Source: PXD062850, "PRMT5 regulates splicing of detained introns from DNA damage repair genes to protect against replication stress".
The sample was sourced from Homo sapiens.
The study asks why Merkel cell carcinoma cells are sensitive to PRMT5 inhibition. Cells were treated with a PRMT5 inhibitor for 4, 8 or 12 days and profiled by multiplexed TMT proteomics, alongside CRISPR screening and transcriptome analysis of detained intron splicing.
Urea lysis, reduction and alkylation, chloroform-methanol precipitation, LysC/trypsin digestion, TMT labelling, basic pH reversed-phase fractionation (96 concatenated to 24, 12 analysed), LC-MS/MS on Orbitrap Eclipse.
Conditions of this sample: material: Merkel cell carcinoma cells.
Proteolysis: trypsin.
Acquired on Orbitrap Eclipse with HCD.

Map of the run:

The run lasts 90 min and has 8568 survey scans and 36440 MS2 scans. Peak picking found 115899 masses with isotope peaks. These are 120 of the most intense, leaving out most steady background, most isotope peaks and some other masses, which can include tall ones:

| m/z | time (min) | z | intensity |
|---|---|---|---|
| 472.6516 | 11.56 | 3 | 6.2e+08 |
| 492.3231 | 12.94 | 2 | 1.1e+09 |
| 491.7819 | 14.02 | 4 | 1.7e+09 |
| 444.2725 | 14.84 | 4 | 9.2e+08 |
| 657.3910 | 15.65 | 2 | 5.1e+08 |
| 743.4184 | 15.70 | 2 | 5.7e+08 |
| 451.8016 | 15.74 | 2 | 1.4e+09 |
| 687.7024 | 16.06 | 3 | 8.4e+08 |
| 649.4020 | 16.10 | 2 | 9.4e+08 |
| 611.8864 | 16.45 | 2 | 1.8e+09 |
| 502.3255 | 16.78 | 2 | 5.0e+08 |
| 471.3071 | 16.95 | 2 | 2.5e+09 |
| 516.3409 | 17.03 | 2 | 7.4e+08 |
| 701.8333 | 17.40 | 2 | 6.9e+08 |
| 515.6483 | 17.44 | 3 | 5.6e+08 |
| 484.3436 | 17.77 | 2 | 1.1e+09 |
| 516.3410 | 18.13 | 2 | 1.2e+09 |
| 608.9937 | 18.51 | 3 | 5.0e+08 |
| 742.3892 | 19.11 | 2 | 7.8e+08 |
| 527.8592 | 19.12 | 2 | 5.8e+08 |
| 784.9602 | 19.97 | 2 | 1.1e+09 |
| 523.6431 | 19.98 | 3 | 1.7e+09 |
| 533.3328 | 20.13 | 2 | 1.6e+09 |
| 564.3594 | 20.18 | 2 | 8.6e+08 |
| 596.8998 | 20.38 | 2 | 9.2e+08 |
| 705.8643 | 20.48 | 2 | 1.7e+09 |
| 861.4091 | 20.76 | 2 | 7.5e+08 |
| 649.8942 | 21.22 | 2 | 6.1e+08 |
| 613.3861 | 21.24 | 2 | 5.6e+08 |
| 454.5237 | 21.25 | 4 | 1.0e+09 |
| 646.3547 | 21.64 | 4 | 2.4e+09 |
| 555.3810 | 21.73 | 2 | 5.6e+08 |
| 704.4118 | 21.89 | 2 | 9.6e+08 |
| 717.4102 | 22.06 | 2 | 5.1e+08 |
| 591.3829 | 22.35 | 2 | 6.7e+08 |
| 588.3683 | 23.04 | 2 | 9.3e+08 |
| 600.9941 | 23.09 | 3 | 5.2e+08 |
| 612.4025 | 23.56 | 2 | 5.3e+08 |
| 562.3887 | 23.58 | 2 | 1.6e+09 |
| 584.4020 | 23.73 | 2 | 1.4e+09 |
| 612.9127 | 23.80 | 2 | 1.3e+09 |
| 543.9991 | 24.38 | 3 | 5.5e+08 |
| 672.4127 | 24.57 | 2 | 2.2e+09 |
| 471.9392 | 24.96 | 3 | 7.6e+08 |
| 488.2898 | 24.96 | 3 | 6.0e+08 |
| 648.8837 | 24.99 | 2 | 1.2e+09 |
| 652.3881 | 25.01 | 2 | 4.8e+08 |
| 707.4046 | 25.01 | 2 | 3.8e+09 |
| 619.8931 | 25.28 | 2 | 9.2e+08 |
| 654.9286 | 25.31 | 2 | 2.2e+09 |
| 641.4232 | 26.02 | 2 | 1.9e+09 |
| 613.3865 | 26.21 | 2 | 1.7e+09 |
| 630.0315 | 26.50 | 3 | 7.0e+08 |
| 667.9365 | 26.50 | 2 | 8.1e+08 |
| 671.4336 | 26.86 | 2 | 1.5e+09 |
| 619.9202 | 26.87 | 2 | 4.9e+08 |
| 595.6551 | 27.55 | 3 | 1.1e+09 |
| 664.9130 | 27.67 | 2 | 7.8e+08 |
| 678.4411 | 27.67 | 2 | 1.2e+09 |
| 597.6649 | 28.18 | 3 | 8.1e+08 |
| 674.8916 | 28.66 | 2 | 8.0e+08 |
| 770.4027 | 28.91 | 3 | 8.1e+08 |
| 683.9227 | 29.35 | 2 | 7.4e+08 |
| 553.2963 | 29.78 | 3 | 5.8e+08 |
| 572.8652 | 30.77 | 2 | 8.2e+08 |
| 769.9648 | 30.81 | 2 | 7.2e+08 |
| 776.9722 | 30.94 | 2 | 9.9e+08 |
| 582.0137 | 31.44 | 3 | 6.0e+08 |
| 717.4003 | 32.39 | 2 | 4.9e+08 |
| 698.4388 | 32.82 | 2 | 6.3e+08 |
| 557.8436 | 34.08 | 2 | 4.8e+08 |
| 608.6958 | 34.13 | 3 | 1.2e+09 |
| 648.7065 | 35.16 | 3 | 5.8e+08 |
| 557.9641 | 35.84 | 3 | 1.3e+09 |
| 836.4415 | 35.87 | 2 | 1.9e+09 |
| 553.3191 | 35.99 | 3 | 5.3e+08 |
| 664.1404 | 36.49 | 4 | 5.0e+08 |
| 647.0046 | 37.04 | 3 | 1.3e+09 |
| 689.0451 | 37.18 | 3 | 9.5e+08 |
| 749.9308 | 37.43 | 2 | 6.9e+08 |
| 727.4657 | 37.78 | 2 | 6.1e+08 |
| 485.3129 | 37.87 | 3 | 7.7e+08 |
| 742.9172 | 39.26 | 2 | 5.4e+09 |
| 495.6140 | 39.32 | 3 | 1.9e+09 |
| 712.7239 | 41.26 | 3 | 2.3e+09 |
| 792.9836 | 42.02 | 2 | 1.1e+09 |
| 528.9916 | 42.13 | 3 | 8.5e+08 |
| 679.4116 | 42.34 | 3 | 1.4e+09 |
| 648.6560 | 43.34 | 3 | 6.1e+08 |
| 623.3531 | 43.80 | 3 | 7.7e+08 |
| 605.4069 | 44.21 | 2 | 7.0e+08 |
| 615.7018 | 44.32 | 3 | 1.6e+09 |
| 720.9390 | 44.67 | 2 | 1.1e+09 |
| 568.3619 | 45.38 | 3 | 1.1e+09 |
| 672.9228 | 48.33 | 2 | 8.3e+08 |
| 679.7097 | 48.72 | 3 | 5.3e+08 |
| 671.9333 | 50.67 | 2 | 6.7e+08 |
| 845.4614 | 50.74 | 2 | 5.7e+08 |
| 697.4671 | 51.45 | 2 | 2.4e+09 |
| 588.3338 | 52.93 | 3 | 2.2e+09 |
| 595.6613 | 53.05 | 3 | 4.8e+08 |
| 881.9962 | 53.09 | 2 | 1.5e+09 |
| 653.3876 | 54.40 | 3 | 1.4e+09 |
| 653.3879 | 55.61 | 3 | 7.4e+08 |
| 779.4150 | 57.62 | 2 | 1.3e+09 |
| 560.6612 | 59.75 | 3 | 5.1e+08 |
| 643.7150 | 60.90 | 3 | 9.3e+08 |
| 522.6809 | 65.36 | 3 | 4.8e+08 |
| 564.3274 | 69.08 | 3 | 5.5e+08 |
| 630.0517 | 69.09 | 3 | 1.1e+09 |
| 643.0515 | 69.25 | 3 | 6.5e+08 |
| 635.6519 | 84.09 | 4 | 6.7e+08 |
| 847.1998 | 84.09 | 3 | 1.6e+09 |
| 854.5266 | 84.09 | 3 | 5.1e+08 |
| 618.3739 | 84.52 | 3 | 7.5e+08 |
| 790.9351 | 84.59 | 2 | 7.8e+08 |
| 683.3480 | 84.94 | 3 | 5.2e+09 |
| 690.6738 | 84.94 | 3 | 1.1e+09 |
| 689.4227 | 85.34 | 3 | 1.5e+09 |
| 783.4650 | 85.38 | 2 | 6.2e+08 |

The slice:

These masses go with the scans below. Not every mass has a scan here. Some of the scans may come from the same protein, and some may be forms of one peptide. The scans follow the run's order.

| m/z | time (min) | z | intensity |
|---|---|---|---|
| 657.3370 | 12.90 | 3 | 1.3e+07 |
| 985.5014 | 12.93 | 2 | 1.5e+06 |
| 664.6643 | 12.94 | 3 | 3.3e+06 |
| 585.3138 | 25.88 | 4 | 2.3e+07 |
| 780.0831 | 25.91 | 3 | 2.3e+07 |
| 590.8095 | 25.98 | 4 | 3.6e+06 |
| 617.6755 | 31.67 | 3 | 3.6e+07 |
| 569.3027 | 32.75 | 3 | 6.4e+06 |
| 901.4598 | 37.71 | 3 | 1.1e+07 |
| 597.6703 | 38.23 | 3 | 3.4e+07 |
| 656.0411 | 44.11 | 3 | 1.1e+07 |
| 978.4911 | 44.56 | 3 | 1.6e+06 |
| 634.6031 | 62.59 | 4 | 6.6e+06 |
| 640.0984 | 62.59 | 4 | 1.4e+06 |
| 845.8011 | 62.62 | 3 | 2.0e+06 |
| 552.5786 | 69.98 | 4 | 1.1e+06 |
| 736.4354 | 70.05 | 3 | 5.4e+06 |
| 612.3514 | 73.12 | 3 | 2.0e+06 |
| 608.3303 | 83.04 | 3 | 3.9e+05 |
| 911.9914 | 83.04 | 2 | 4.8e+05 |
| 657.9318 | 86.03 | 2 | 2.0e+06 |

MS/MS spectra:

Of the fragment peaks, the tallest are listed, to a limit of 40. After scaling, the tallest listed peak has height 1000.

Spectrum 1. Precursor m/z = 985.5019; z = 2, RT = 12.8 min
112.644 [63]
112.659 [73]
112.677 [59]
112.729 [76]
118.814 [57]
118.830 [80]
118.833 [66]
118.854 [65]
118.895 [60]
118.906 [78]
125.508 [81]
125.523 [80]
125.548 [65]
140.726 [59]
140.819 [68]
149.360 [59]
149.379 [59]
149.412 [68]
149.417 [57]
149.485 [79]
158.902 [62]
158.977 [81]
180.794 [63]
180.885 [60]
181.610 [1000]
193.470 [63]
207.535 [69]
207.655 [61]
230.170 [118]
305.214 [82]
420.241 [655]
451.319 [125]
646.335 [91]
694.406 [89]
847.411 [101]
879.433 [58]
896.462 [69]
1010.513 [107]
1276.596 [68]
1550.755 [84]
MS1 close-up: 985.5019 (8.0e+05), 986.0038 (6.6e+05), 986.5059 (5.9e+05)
Candidate: (+304.21)-DPESNINSDNEK(+304.21)
Estimated probability: 0.99
From: ATP-dependent DNA/RNA helicase DHX36 (DHX36, Q9H2U1)
Peak identities:
mz,ion
305.214,cleaved tag
420.241,b1
451.319,y1
646.335,b3
694.406,y3
847.411,b5
879.433,y5-NH3
896.462,y5
1010.513,y6
1276.596,b9
1550.755,y11

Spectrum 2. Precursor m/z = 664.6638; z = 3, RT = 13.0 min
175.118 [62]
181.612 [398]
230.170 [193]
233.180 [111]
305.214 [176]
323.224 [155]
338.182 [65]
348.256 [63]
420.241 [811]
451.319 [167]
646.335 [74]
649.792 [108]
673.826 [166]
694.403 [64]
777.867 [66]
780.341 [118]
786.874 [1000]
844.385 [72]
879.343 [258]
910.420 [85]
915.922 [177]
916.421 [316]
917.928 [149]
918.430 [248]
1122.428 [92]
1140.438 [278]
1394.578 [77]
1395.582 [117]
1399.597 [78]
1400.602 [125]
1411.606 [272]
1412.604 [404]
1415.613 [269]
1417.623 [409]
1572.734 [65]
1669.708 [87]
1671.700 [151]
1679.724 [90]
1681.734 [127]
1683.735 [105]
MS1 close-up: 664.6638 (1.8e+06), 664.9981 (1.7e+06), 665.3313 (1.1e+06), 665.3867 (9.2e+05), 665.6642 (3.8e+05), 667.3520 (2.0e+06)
Relative to scan 1, the neutral mass is about 21.98 Da heavier. Recurring here: scan 1's b1, b3, y1 and y3. Shifted by that mass: scan 1's y11 to 1572.734.
Candidate: (+304.21)-DPESNINSDNEK(+304.21) and a sodium ion in place of a proton (+21.982 Da), position not fixed by the fragments
Estimated probability: 0.90
From: ATP-dependent DNA/RNA helicase DHX36 (DHX36, Q9H2U1)
Peak identities:
mz,ion
305.214,cleaved tag
420.241,b1
451.319,y1
646.335,b3
673.826,y9^2
694.403,y3
777.867,y11-H2O^2
786.874,y11^2
1395.582,b10-NH3
1572.734,y11

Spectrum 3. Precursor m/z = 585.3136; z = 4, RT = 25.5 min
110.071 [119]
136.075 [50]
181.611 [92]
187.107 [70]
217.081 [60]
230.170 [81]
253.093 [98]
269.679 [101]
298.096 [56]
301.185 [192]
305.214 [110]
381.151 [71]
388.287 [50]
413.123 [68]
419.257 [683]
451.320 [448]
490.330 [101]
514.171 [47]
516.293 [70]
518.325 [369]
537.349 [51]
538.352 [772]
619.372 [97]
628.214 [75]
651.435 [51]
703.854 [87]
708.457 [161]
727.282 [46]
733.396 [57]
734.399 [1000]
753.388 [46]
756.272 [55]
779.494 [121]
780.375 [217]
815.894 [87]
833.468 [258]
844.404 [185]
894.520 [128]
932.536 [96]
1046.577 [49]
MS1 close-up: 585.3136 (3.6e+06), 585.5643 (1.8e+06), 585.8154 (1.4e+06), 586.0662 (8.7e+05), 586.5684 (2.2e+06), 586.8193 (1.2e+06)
Candidate: (+304.21)-NVTDVVNTC(+57.02)HDAGISK(+304.21)
Estimated probability: 0.99
From: RNA-splicing ligase RtcB homolog (RTCB, Q9Y3I0)
Peak identities:
mz,ion
110.071,imm(H)
217.081,int TD
253.093,int HD
269.679,y2^2
298.096,int C(+57.02)H
305.214,cleaved tag
381.151,int HDAG
413.123,int C(+57.02)HD
419.257,b1
451.320,y1
490.330,a2
514.171,int TC(+57.02)HD
516.293,y7^2
518.325,b2
538.352,y2
619.372,b3
651.435,y3
703.854,y10^2
708.457,y4
734.399,b4
753.388,y11^2
779.494,y5
780.375,b11^2
815.894,b12^2
833.468,b5
844.404,b13^2
894.520,y6
932.536,b6
1046.577,b7

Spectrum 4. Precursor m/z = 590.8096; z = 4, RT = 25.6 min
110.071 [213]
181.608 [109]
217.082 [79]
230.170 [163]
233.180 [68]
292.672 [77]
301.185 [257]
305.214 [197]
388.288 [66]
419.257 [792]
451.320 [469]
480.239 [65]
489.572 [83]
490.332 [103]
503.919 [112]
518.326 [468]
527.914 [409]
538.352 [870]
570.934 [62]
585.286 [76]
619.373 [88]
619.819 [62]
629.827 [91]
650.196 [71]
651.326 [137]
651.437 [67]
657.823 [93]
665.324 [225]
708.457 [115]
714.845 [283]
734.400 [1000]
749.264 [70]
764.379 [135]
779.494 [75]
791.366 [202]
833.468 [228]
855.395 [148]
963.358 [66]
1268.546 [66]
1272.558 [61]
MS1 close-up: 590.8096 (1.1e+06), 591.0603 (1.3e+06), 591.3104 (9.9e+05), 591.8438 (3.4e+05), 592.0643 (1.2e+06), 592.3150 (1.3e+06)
Compared with scan 3, this peptide measures about 21.98 Da heavier. Recurring here: scan 3's b3, b4, b5, y1, y2, y3, y4 and y5. Shifted by that mass, divided by the ion's charge: that scan's b11^2 to 791.366, b13^2 to 855.395, y10^2 to 714.845, y11^2 to 764.379.
Candidate: (+304.21)-NVTDVVNTC(+57.02)HDAGISK(+304.21) plus a sodium ion in place of a proton (+21.982 Da), site not determined
Estimated probability: 0.90
From: RNA-splicing ligase RtcB homolog (RTCB, Q9Y3I0)
Peak identities:
mz,ion
110.071,imm(H)
217.082,int TD
305.214,cleaved tag
419.257,b1
451.320,y1
490.332,a2
518.326,b2
538.352,y2
619.373,b3
651.437,y3
657.823,y9^2
708.457,y4
714.845,y10^2
734.400,b4
764.379,y11^2
779.494,y5
791.366,b11^2
833.468,b5
855.395,b13^2

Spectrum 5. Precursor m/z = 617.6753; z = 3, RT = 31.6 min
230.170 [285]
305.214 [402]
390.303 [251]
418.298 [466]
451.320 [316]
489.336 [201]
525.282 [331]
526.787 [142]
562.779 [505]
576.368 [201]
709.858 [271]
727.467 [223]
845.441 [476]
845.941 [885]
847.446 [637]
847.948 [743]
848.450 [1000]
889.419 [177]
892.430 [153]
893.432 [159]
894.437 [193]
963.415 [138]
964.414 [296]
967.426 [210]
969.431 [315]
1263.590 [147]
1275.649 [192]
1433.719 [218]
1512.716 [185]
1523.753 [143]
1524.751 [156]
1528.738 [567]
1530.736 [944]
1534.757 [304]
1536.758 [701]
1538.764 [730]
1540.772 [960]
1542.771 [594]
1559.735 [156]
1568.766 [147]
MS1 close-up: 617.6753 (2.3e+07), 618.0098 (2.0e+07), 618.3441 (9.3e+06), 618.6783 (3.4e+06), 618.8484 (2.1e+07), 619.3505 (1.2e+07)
Candidate: (+304.21)-IASPEGQDYLK(+304.21) with a sodium ion in place of a proton (+21.982 Da); the site is not settled
Estimated probability: 0.90
From: RNA-splicing ligase RtcB homolog (RTCB, Q9Y3I0)
Peak identities:
mz,ion
305.214,cleaved tag
390.303,a1
418.298,b1
451.320,y1
489.336,b2
525.282,y6^2
576.368,b3
727.467,y3
847.446,y4-NH3
1275.649,y8
1433.719,y10

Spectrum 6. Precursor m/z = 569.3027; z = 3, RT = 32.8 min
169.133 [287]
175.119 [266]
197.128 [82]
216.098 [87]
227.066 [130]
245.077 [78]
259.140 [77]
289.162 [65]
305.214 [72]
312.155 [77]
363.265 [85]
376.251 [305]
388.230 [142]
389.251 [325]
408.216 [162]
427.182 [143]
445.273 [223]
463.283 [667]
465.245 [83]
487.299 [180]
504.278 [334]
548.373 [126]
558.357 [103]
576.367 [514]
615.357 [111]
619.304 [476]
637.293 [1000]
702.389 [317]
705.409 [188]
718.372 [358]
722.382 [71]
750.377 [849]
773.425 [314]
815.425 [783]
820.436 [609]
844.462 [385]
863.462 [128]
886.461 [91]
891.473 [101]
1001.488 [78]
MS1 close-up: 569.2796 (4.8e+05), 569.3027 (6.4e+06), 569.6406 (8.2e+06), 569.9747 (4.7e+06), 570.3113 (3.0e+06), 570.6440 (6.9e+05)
Candidate: (+304.21)-ASLEDAPVDDLTR
Estimated probability: 0.99
From: Zinc finger CCCH-type antiviral protein 1 (ZC3HAV1, Q7Z2W4)
Peak identities:
mz,ion
169.133,int PV-CO
175.119,y1
197.128,int PV
227.066,int ED-H2O
245.077,int ED
259.140,y2-NH3
305.214,cleaved tag
312.155,int PVD
376.251,b1
389.251,y3
408.216,y7^2
427.182,int PVDD
445.273,b2-H2O
463.283,b2
504.278,y4
548.373,a3
558.357,b3-H2O
576.367,b3
619.304,y5
705.409,b4
718.372,y6
815.425,y7
820.436,b5
886.461,y8
891.473,b6
1001.488,y9
Probable co-eluting peptide: (+304.21)-C(+57.02)GDLLAASQVVNR/3 at m/z 569.64, with y2 289.162, y3 388.230, y4 487.299, y5 615.357, b3 637.293, y6 702.389, b4 750.377, y7 773.425, y8 844.462, b5 863.462

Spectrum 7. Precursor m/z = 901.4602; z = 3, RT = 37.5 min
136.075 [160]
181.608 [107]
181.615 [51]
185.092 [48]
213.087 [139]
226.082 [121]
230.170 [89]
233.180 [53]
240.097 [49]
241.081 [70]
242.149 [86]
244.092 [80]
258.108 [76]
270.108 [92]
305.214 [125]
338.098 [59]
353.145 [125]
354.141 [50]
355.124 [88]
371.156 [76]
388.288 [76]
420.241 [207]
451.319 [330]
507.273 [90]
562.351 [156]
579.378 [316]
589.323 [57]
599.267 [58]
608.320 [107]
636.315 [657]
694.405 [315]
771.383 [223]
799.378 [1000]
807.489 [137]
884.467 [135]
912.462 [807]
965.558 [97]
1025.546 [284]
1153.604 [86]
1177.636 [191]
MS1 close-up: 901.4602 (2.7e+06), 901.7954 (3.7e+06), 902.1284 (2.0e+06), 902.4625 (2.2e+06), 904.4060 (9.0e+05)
Candidate: (+304.21)-DSEYLLQENEPDGTLDQK(+304.21)
Estimated probability: 0.99
From: ATP-dependent DNA/RNA helicase DHX36 (DHX36, Q9H2U1)
Peak identities:
mz,ion
136.075,imm(Y)
185.092,int PD-CO
213.087,int PD
226.082,int EN-H2O
240.097,int QE-H2O
242.149,int LQ
244.092,int EN
258.108,int QE
270.108,int PDG
305.214,cleaved tag
371.156,int PDGT
420.241,b1
451.319,y1
507.273,b2
562.351,y2-NH3
579.378,y2
589.323,y8^2
599.267,int PDGTLD
608.320,a3
636.315,b3
694.405,y3
771.383,a4
799.378,b4
807.489,y4
884.467,a5
912.462,b5
965.558,y6
1025.546,b6
1153.604,b7
1177.636,y8

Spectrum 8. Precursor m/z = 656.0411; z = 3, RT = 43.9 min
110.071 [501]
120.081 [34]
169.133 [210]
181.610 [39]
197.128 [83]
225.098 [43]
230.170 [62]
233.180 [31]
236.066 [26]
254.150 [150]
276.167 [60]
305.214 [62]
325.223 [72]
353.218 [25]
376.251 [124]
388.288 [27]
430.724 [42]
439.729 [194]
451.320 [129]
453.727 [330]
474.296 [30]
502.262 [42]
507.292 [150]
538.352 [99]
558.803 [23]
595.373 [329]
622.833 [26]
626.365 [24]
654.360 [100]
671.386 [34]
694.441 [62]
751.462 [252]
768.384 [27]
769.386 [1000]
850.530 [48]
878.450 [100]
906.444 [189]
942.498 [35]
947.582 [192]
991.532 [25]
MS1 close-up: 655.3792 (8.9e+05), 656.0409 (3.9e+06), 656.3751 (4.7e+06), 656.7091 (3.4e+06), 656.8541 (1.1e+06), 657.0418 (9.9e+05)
Candidate: (+304.21)-AMFDHIPVGVGSK(+304.21)
Estimated probability: 0.99
From: RNA-splicing ligase RtcB homolog (RTCB, Q9Y3I0)
Peak identities:
mz,ion
110.071,imm(H)
120.081,imm(F)
169.133,int PV-CO
197.128,int PV
254.150,int PVG
305.214,cleaved tag
353.218,int PVGV
376.251,b1
451.320,y1
453.727,b5^2
474.296,y7^2
507.292,b2
538.352,y2
595.373,y3
626.365,a3
654.360,b3
694.441,y4
751.462,y5
769.386,b4
850.530,y6
878.450,a5
906.444,b5
947.582,y7

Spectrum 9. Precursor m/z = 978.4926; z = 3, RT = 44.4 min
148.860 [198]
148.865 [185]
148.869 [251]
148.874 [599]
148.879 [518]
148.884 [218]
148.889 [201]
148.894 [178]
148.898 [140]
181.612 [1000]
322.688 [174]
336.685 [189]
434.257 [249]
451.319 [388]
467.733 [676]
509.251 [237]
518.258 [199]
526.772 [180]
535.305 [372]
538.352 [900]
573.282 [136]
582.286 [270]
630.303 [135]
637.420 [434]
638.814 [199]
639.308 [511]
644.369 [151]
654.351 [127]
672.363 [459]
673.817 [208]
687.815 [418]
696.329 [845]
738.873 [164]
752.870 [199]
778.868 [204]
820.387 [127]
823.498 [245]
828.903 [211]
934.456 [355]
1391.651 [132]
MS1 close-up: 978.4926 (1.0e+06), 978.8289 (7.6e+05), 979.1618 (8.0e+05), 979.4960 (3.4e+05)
Candidate: (+304.21)-ETHFDTQNNISTMSAEWVSK(+304.21)
Estimated probability: 0.99
From: ATP-dependent DNA/RNA helicase DHX36 (DHX36, Q9H2U1)
Peak identities:
mz,ion
336.685,b3^2
434.257,b1
451.319,y1
467.733,b5^2
509.251,b6-H2O^2
518.258,b6^2
535.305,b2
538.352,y2
573.282,b7-H2O^2
582.286,b7^2
630.303,b8-H2O^2
637.420,y3
639.308,b8^2
644.369,a3
654.351,b3-H2O
672.363,b3
687.815,b9-NH3^2
696.329,b9^2
752.870,b10^2
823.498,y4
934.456,b5
1391.651,b9

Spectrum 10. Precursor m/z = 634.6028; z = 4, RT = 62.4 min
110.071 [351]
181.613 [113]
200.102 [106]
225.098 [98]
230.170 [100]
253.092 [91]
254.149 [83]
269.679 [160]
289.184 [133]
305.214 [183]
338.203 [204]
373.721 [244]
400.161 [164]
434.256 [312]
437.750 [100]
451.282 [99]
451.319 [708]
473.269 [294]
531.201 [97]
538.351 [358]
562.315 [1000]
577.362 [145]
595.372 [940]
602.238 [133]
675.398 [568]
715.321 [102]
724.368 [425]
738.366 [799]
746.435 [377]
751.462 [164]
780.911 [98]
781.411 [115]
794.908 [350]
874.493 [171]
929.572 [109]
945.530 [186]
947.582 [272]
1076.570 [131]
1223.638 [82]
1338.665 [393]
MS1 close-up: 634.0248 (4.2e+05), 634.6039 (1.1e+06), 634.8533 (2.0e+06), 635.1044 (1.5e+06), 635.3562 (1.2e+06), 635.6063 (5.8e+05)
Compared with scan 8, this peptide measures about 569.28 Da heavier. Shared peaks include that scan's y1, y2, y3, y5 and y7. Shifted by that mass, divided by the ion's charge: scan 8's b1 to 945.530 (b6 here), b2 to 1076.570 (b7 here), b3 to 1223.638 (b8 here), b4 to 1338.665 (b9 here), b5^2 to 738.366 (b10^2 here).
Candidate: (+304.21)-EQLAQAMFDHIPVGVGSK(+304.21)
Estimated probability: 0.99
From: RNA-splicing ligase RtcB homolog (RTCB, Q9Y3I0)
Peak identities:
mz,ion
110.071,imm(H)
200.102,int AQ
225.098,int DH-CO
253.092,int DH
254.149,int PVG
269.679,y2^2
289.184,y3-H2O^2
305.214,cleaved tag
400.161,int FDH
434.256,b1
451.319,y1
531.201,int MFDH
538.351,y2
562.315,b2
577.362,y3-H2O
595.372,y3
675.398,b3
738.366,b10^2
746.435,b4
751.462,y5
794.908,b11^2
874.493,b5
929.572,y7-H2O
945.530,b6
947.582,y7
1076.570,b7
1223.638,b8
1338.665,b9

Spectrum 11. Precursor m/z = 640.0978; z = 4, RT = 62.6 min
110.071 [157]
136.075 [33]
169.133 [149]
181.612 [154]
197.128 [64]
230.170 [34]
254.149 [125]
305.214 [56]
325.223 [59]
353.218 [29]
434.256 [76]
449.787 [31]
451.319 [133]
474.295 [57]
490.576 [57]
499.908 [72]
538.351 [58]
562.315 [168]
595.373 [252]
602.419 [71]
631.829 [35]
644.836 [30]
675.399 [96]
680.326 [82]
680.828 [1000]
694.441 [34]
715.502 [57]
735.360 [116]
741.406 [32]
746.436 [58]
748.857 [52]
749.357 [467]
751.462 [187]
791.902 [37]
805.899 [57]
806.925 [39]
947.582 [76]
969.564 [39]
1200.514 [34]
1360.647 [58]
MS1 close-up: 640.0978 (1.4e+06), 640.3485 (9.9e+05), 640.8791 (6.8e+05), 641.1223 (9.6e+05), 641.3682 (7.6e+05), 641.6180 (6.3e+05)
Compared with scan 10, the neutral mass is about 21.98 Da heavier. Shared peaks include that scan's b2, b3, b4, y1, y2, y3, y5 and y7. Shifted by that mass, divided by the ion's charge: scan 10's b9 to 1360.647, b10^2 to 749.357, b11^2 to 805.899.
Candidate: (+304.21)-EQLAQAMFDHIPVGVGSK(+304.21) plus a sodium ion in place of a proton (+21.982 Da), site not determined
Estimated probability: 0.90
From: RNA-splicing ligase RtcB homolog (RTCB, Q9Y3I0)
Peak identities:
mz,ion
110.071,imm(H)
169.133,int PV-CO
197.128,int PV
254.149,int PVG
305.214,cleaved tag
353.218,int PVGV
434.256,b1
451.319,y1
474.295,y7^2
538.351,y2
562.315,b2
595.373,y3
675.399,b3
694.441,y4
741.406,y11^2
746.436,b4
749.357,b10^2
751.462,y5
805.899,b11^2
806.925,y12^2
947.582,y7
1360.647,b9

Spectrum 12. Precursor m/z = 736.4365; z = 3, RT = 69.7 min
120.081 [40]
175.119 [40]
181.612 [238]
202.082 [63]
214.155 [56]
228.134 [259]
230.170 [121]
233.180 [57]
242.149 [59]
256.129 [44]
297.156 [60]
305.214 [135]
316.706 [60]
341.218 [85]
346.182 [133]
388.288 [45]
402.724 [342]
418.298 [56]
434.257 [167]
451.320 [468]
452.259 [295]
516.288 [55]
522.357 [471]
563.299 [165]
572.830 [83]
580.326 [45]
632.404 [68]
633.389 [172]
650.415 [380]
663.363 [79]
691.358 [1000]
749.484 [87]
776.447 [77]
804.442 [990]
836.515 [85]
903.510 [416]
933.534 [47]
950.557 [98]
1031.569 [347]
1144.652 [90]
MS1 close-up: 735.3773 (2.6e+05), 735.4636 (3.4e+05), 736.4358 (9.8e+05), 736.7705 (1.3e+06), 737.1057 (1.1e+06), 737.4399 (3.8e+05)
Candidate: (+304.21)-EEQIVQLLNSVQAK(+304.21)
Estimated probability: 0.99
From: ATP-dependent DNA/RNA helicase DHX36 (DHX36, Q9H2U1)
Peak identities:
mz,ion
202.082,int NS
214.155,int QI-CO
228.134,int VQ
242.149,int QI
305.214,cleaved tag
341.218,int QIV
434.257,b1
451.320,y1
522.357,y2
563.299,b2
632.404,y3-H2O
633.389,y3-NH3
650.415,y3
663.363,a3
691.358,b3
749.484,y4
776.447,a4
804.442,b4
836.515,y5
903.510,b5
933.534,y6-NH3
950.557,y6
1031.569,b6
1144.652,b7

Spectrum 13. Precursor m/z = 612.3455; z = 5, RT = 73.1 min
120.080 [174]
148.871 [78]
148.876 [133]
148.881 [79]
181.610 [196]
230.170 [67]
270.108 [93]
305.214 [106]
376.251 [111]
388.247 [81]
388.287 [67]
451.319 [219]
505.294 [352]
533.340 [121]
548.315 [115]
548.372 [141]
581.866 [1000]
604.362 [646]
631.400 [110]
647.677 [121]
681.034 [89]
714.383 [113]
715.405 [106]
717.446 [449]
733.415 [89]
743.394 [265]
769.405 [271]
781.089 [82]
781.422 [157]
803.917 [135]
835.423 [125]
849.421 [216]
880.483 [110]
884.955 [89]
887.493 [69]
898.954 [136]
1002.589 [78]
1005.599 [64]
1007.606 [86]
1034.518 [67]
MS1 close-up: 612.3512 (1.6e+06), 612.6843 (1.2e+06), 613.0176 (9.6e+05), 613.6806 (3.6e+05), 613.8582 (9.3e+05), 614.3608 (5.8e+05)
Candidate: (+304.21)-AEVLISTVGPEDC(+57.02)VVPFLTRPK(+304.21) and a sodium ion in place of a proton (+21.982 Da), position not fixed by the fragments
Estimated probability: 0.90
From: Methionine--tRNA ligase, cytoplasmic (MARS1, P56192)
Peak identities:
mz,ion
120.080,imm(F)
305.214,cleaved tag
376.251,b1
388.247,y7^3
451.319,y1
505.294,b2
533.340,y6^2
548.372,y2
581.866,y7^2
604.362,b3
631.400,y8^2
647.677,y14^3
714.383,y16^3
717.446,b4
743.394,y17^3
781.089,y18^3
781.422,y18^3+i

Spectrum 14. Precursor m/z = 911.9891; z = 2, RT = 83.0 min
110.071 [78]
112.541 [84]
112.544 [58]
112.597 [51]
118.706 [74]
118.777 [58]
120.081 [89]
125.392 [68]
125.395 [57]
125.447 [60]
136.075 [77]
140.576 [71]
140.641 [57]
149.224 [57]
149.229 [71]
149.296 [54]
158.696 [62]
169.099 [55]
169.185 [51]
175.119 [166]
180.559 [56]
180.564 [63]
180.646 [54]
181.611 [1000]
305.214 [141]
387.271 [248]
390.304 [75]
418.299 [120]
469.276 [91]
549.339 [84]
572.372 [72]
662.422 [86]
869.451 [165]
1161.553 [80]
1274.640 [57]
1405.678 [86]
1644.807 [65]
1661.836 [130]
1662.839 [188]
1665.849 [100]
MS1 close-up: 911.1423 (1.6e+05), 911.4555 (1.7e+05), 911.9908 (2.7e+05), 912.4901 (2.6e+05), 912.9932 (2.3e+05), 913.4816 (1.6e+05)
Candidate: (+304.21)-LMLYEGFYDVLR
Estimated probability: 0.99
From: Fanconi anemia group I protein (FANCI, Q9NVI1)
Peak identities:
mz,ion
120.081,imm(F)
136.075,imm(Y)
175.119,y1
305.214,cleaved tag
387.271,y3
390.304,a1
418.299,b1
549.339,b2
662.422,b3
869.451,y7
1161.553,y9
1274.640,y10
1405.678,y11

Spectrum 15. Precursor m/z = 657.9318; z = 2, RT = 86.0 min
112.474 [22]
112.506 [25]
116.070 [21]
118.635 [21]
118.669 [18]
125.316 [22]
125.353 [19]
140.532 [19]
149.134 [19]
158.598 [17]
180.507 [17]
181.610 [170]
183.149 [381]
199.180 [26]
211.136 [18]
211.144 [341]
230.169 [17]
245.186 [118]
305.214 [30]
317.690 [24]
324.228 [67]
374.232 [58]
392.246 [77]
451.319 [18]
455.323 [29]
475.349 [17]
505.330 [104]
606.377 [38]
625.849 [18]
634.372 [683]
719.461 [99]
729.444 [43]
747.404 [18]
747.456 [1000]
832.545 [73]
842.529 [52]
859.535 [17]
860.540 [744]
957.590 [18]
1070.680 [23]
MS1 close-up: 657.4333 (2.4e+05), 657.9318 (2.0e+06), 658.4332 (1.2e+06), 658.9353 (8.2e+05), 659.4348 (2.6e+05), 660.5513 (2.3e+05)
Candidate: (+304.21)-SLELLPIIL
Estimated probability: 0.99
From: Fanconi anemia group I protein (FANCI, Q9NVI1)
Peak identities:
mz,ion
183.149,int LP-CO
211.144,int LP
245.186,y2
305.214,cleaved tag
324.228,int LLP
392.246,b1
455.323,y4
505.330,b2
606.377,a3
634.372,b3
719.461,a4
729.444,b4-H2O
747.456,b4
832.545,a5
842.529,b5-H2O
860.540,b5
957.590,b6
1070.680,b7

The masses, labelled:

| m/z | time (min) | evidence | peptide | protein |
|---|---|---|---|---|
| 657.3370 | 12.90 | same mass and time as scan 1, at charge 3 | (+304.21)-DPESNINSDNEK(+304.21) | DHX36 |
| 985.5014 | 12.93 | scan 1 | (+304.21)-DPESNINSDNEK(+304.21) | DHX36 |
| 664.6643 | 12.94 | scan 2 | (+304.21)-DPESNINSDNEK(+304.21) with a sodium ion in place of a proton (+21.982 Da); the site is not settled | DHX36 |
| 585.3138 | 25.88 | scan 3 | (+304.21)-NVTDVVNTC(+57.02)HDAGISK(+304.21) | RTCB |
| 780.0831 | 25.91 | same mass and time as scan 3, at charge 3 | (+304.21)-NVTDVVNTC(+57.02)HDAGISK(+304.21) | RTCB |
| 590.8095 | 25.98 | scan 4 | (+304.21)-NVTDVVNTC(+57.02)HDAGISK(+304.21), carrying a sodium ion in place of a proton (+21.982 Da) at an undetermined site | RTCB |
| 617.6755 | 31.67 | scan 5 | (+304.21)-IASPEGQDYLK(+304.21) with a sodium ion in place of a proton (+21.982 Da); the site is not settled | RTCB |
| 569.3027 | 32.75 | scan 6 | (+304.21)-ASLEDAPVDDLTR | ZC3HAV1 |
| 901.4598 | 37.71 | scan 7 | (+304.21)-DSEYLLQENEPDGTLDQK(+304.21) | DHX36 |
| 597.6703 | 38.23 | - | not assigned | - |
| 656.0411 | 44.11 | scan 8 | (+304.21)-AMFDHIPVGVGSK(+304.21) | RTCB |
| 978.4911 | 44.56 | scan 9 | (+304.21)-ETHFDTQNNISTMSAEWVSK(+304.21) | DHX36 |
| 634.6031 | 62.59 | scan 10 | (+304.21)-EQLAQAMFDHIPVGVGSK(+304.21) | RTCB |
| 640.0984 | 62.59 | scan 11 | (+304.21)-EQLAQAMFDHIPVGVGSK(+304.21) plus a sodium ion in place of a proton (+21.982 Da), site not determined | RTCB |
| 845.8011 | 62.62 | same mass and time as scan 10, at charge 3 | (+304.21)-EQLAQAMFDHIPVGVGSK(+304.21) | RTCB |
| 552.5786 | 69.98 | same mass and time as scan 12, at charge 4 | (+304.21)-EEQIVQLLNSVQAK(+304.21) | DHX36 |
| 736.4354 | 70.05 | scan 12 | (+304.21)-EEQIVQLLNSVQAK(+304.21) | DHX36 |
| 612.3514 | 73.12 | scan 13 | (+304.21)-AEVLISTVGPEDC(+57.02)VVPFLTRPK(+304.21) plus a sodium ion in place of a proton (+21.982 Da), site not determined | MARS1 |
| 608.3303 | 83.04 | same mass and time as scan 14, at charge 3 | (+304.21)-LMLYEGFYDVLR | FANCI |
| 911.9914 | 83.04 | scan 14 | (+304.21)-LMLYEGFYDVLR | FANCI |
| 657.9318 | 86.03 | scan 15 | (+304.21)-SLELLPIIL | FANCI |

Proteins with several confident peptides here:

- Scans 1, 2, 7, 9 and 12: 4 peptides of ATP-dependent DNA/RNA helicase DHX36 (DHX36, Q9H2U1). These scans cover residues 92-105, 166-183, 574-593 and 818-829 of its 1008 residues.
- Scans 3, 4, 5, 8, 10 and 11: 4 peptides of RNA-splicing ligase RtcB homolog (RTCB, Q9Y3I0). These scans cover residues 141-158, 298-308 and 477-492 of its 505 residues.
- Scans 14 and 15: 2 peptides of Fanconi anemia group I protein (FANCI, Q9NVI1). These scans cover residues 126-134 and 603-614 of its 1328 residues.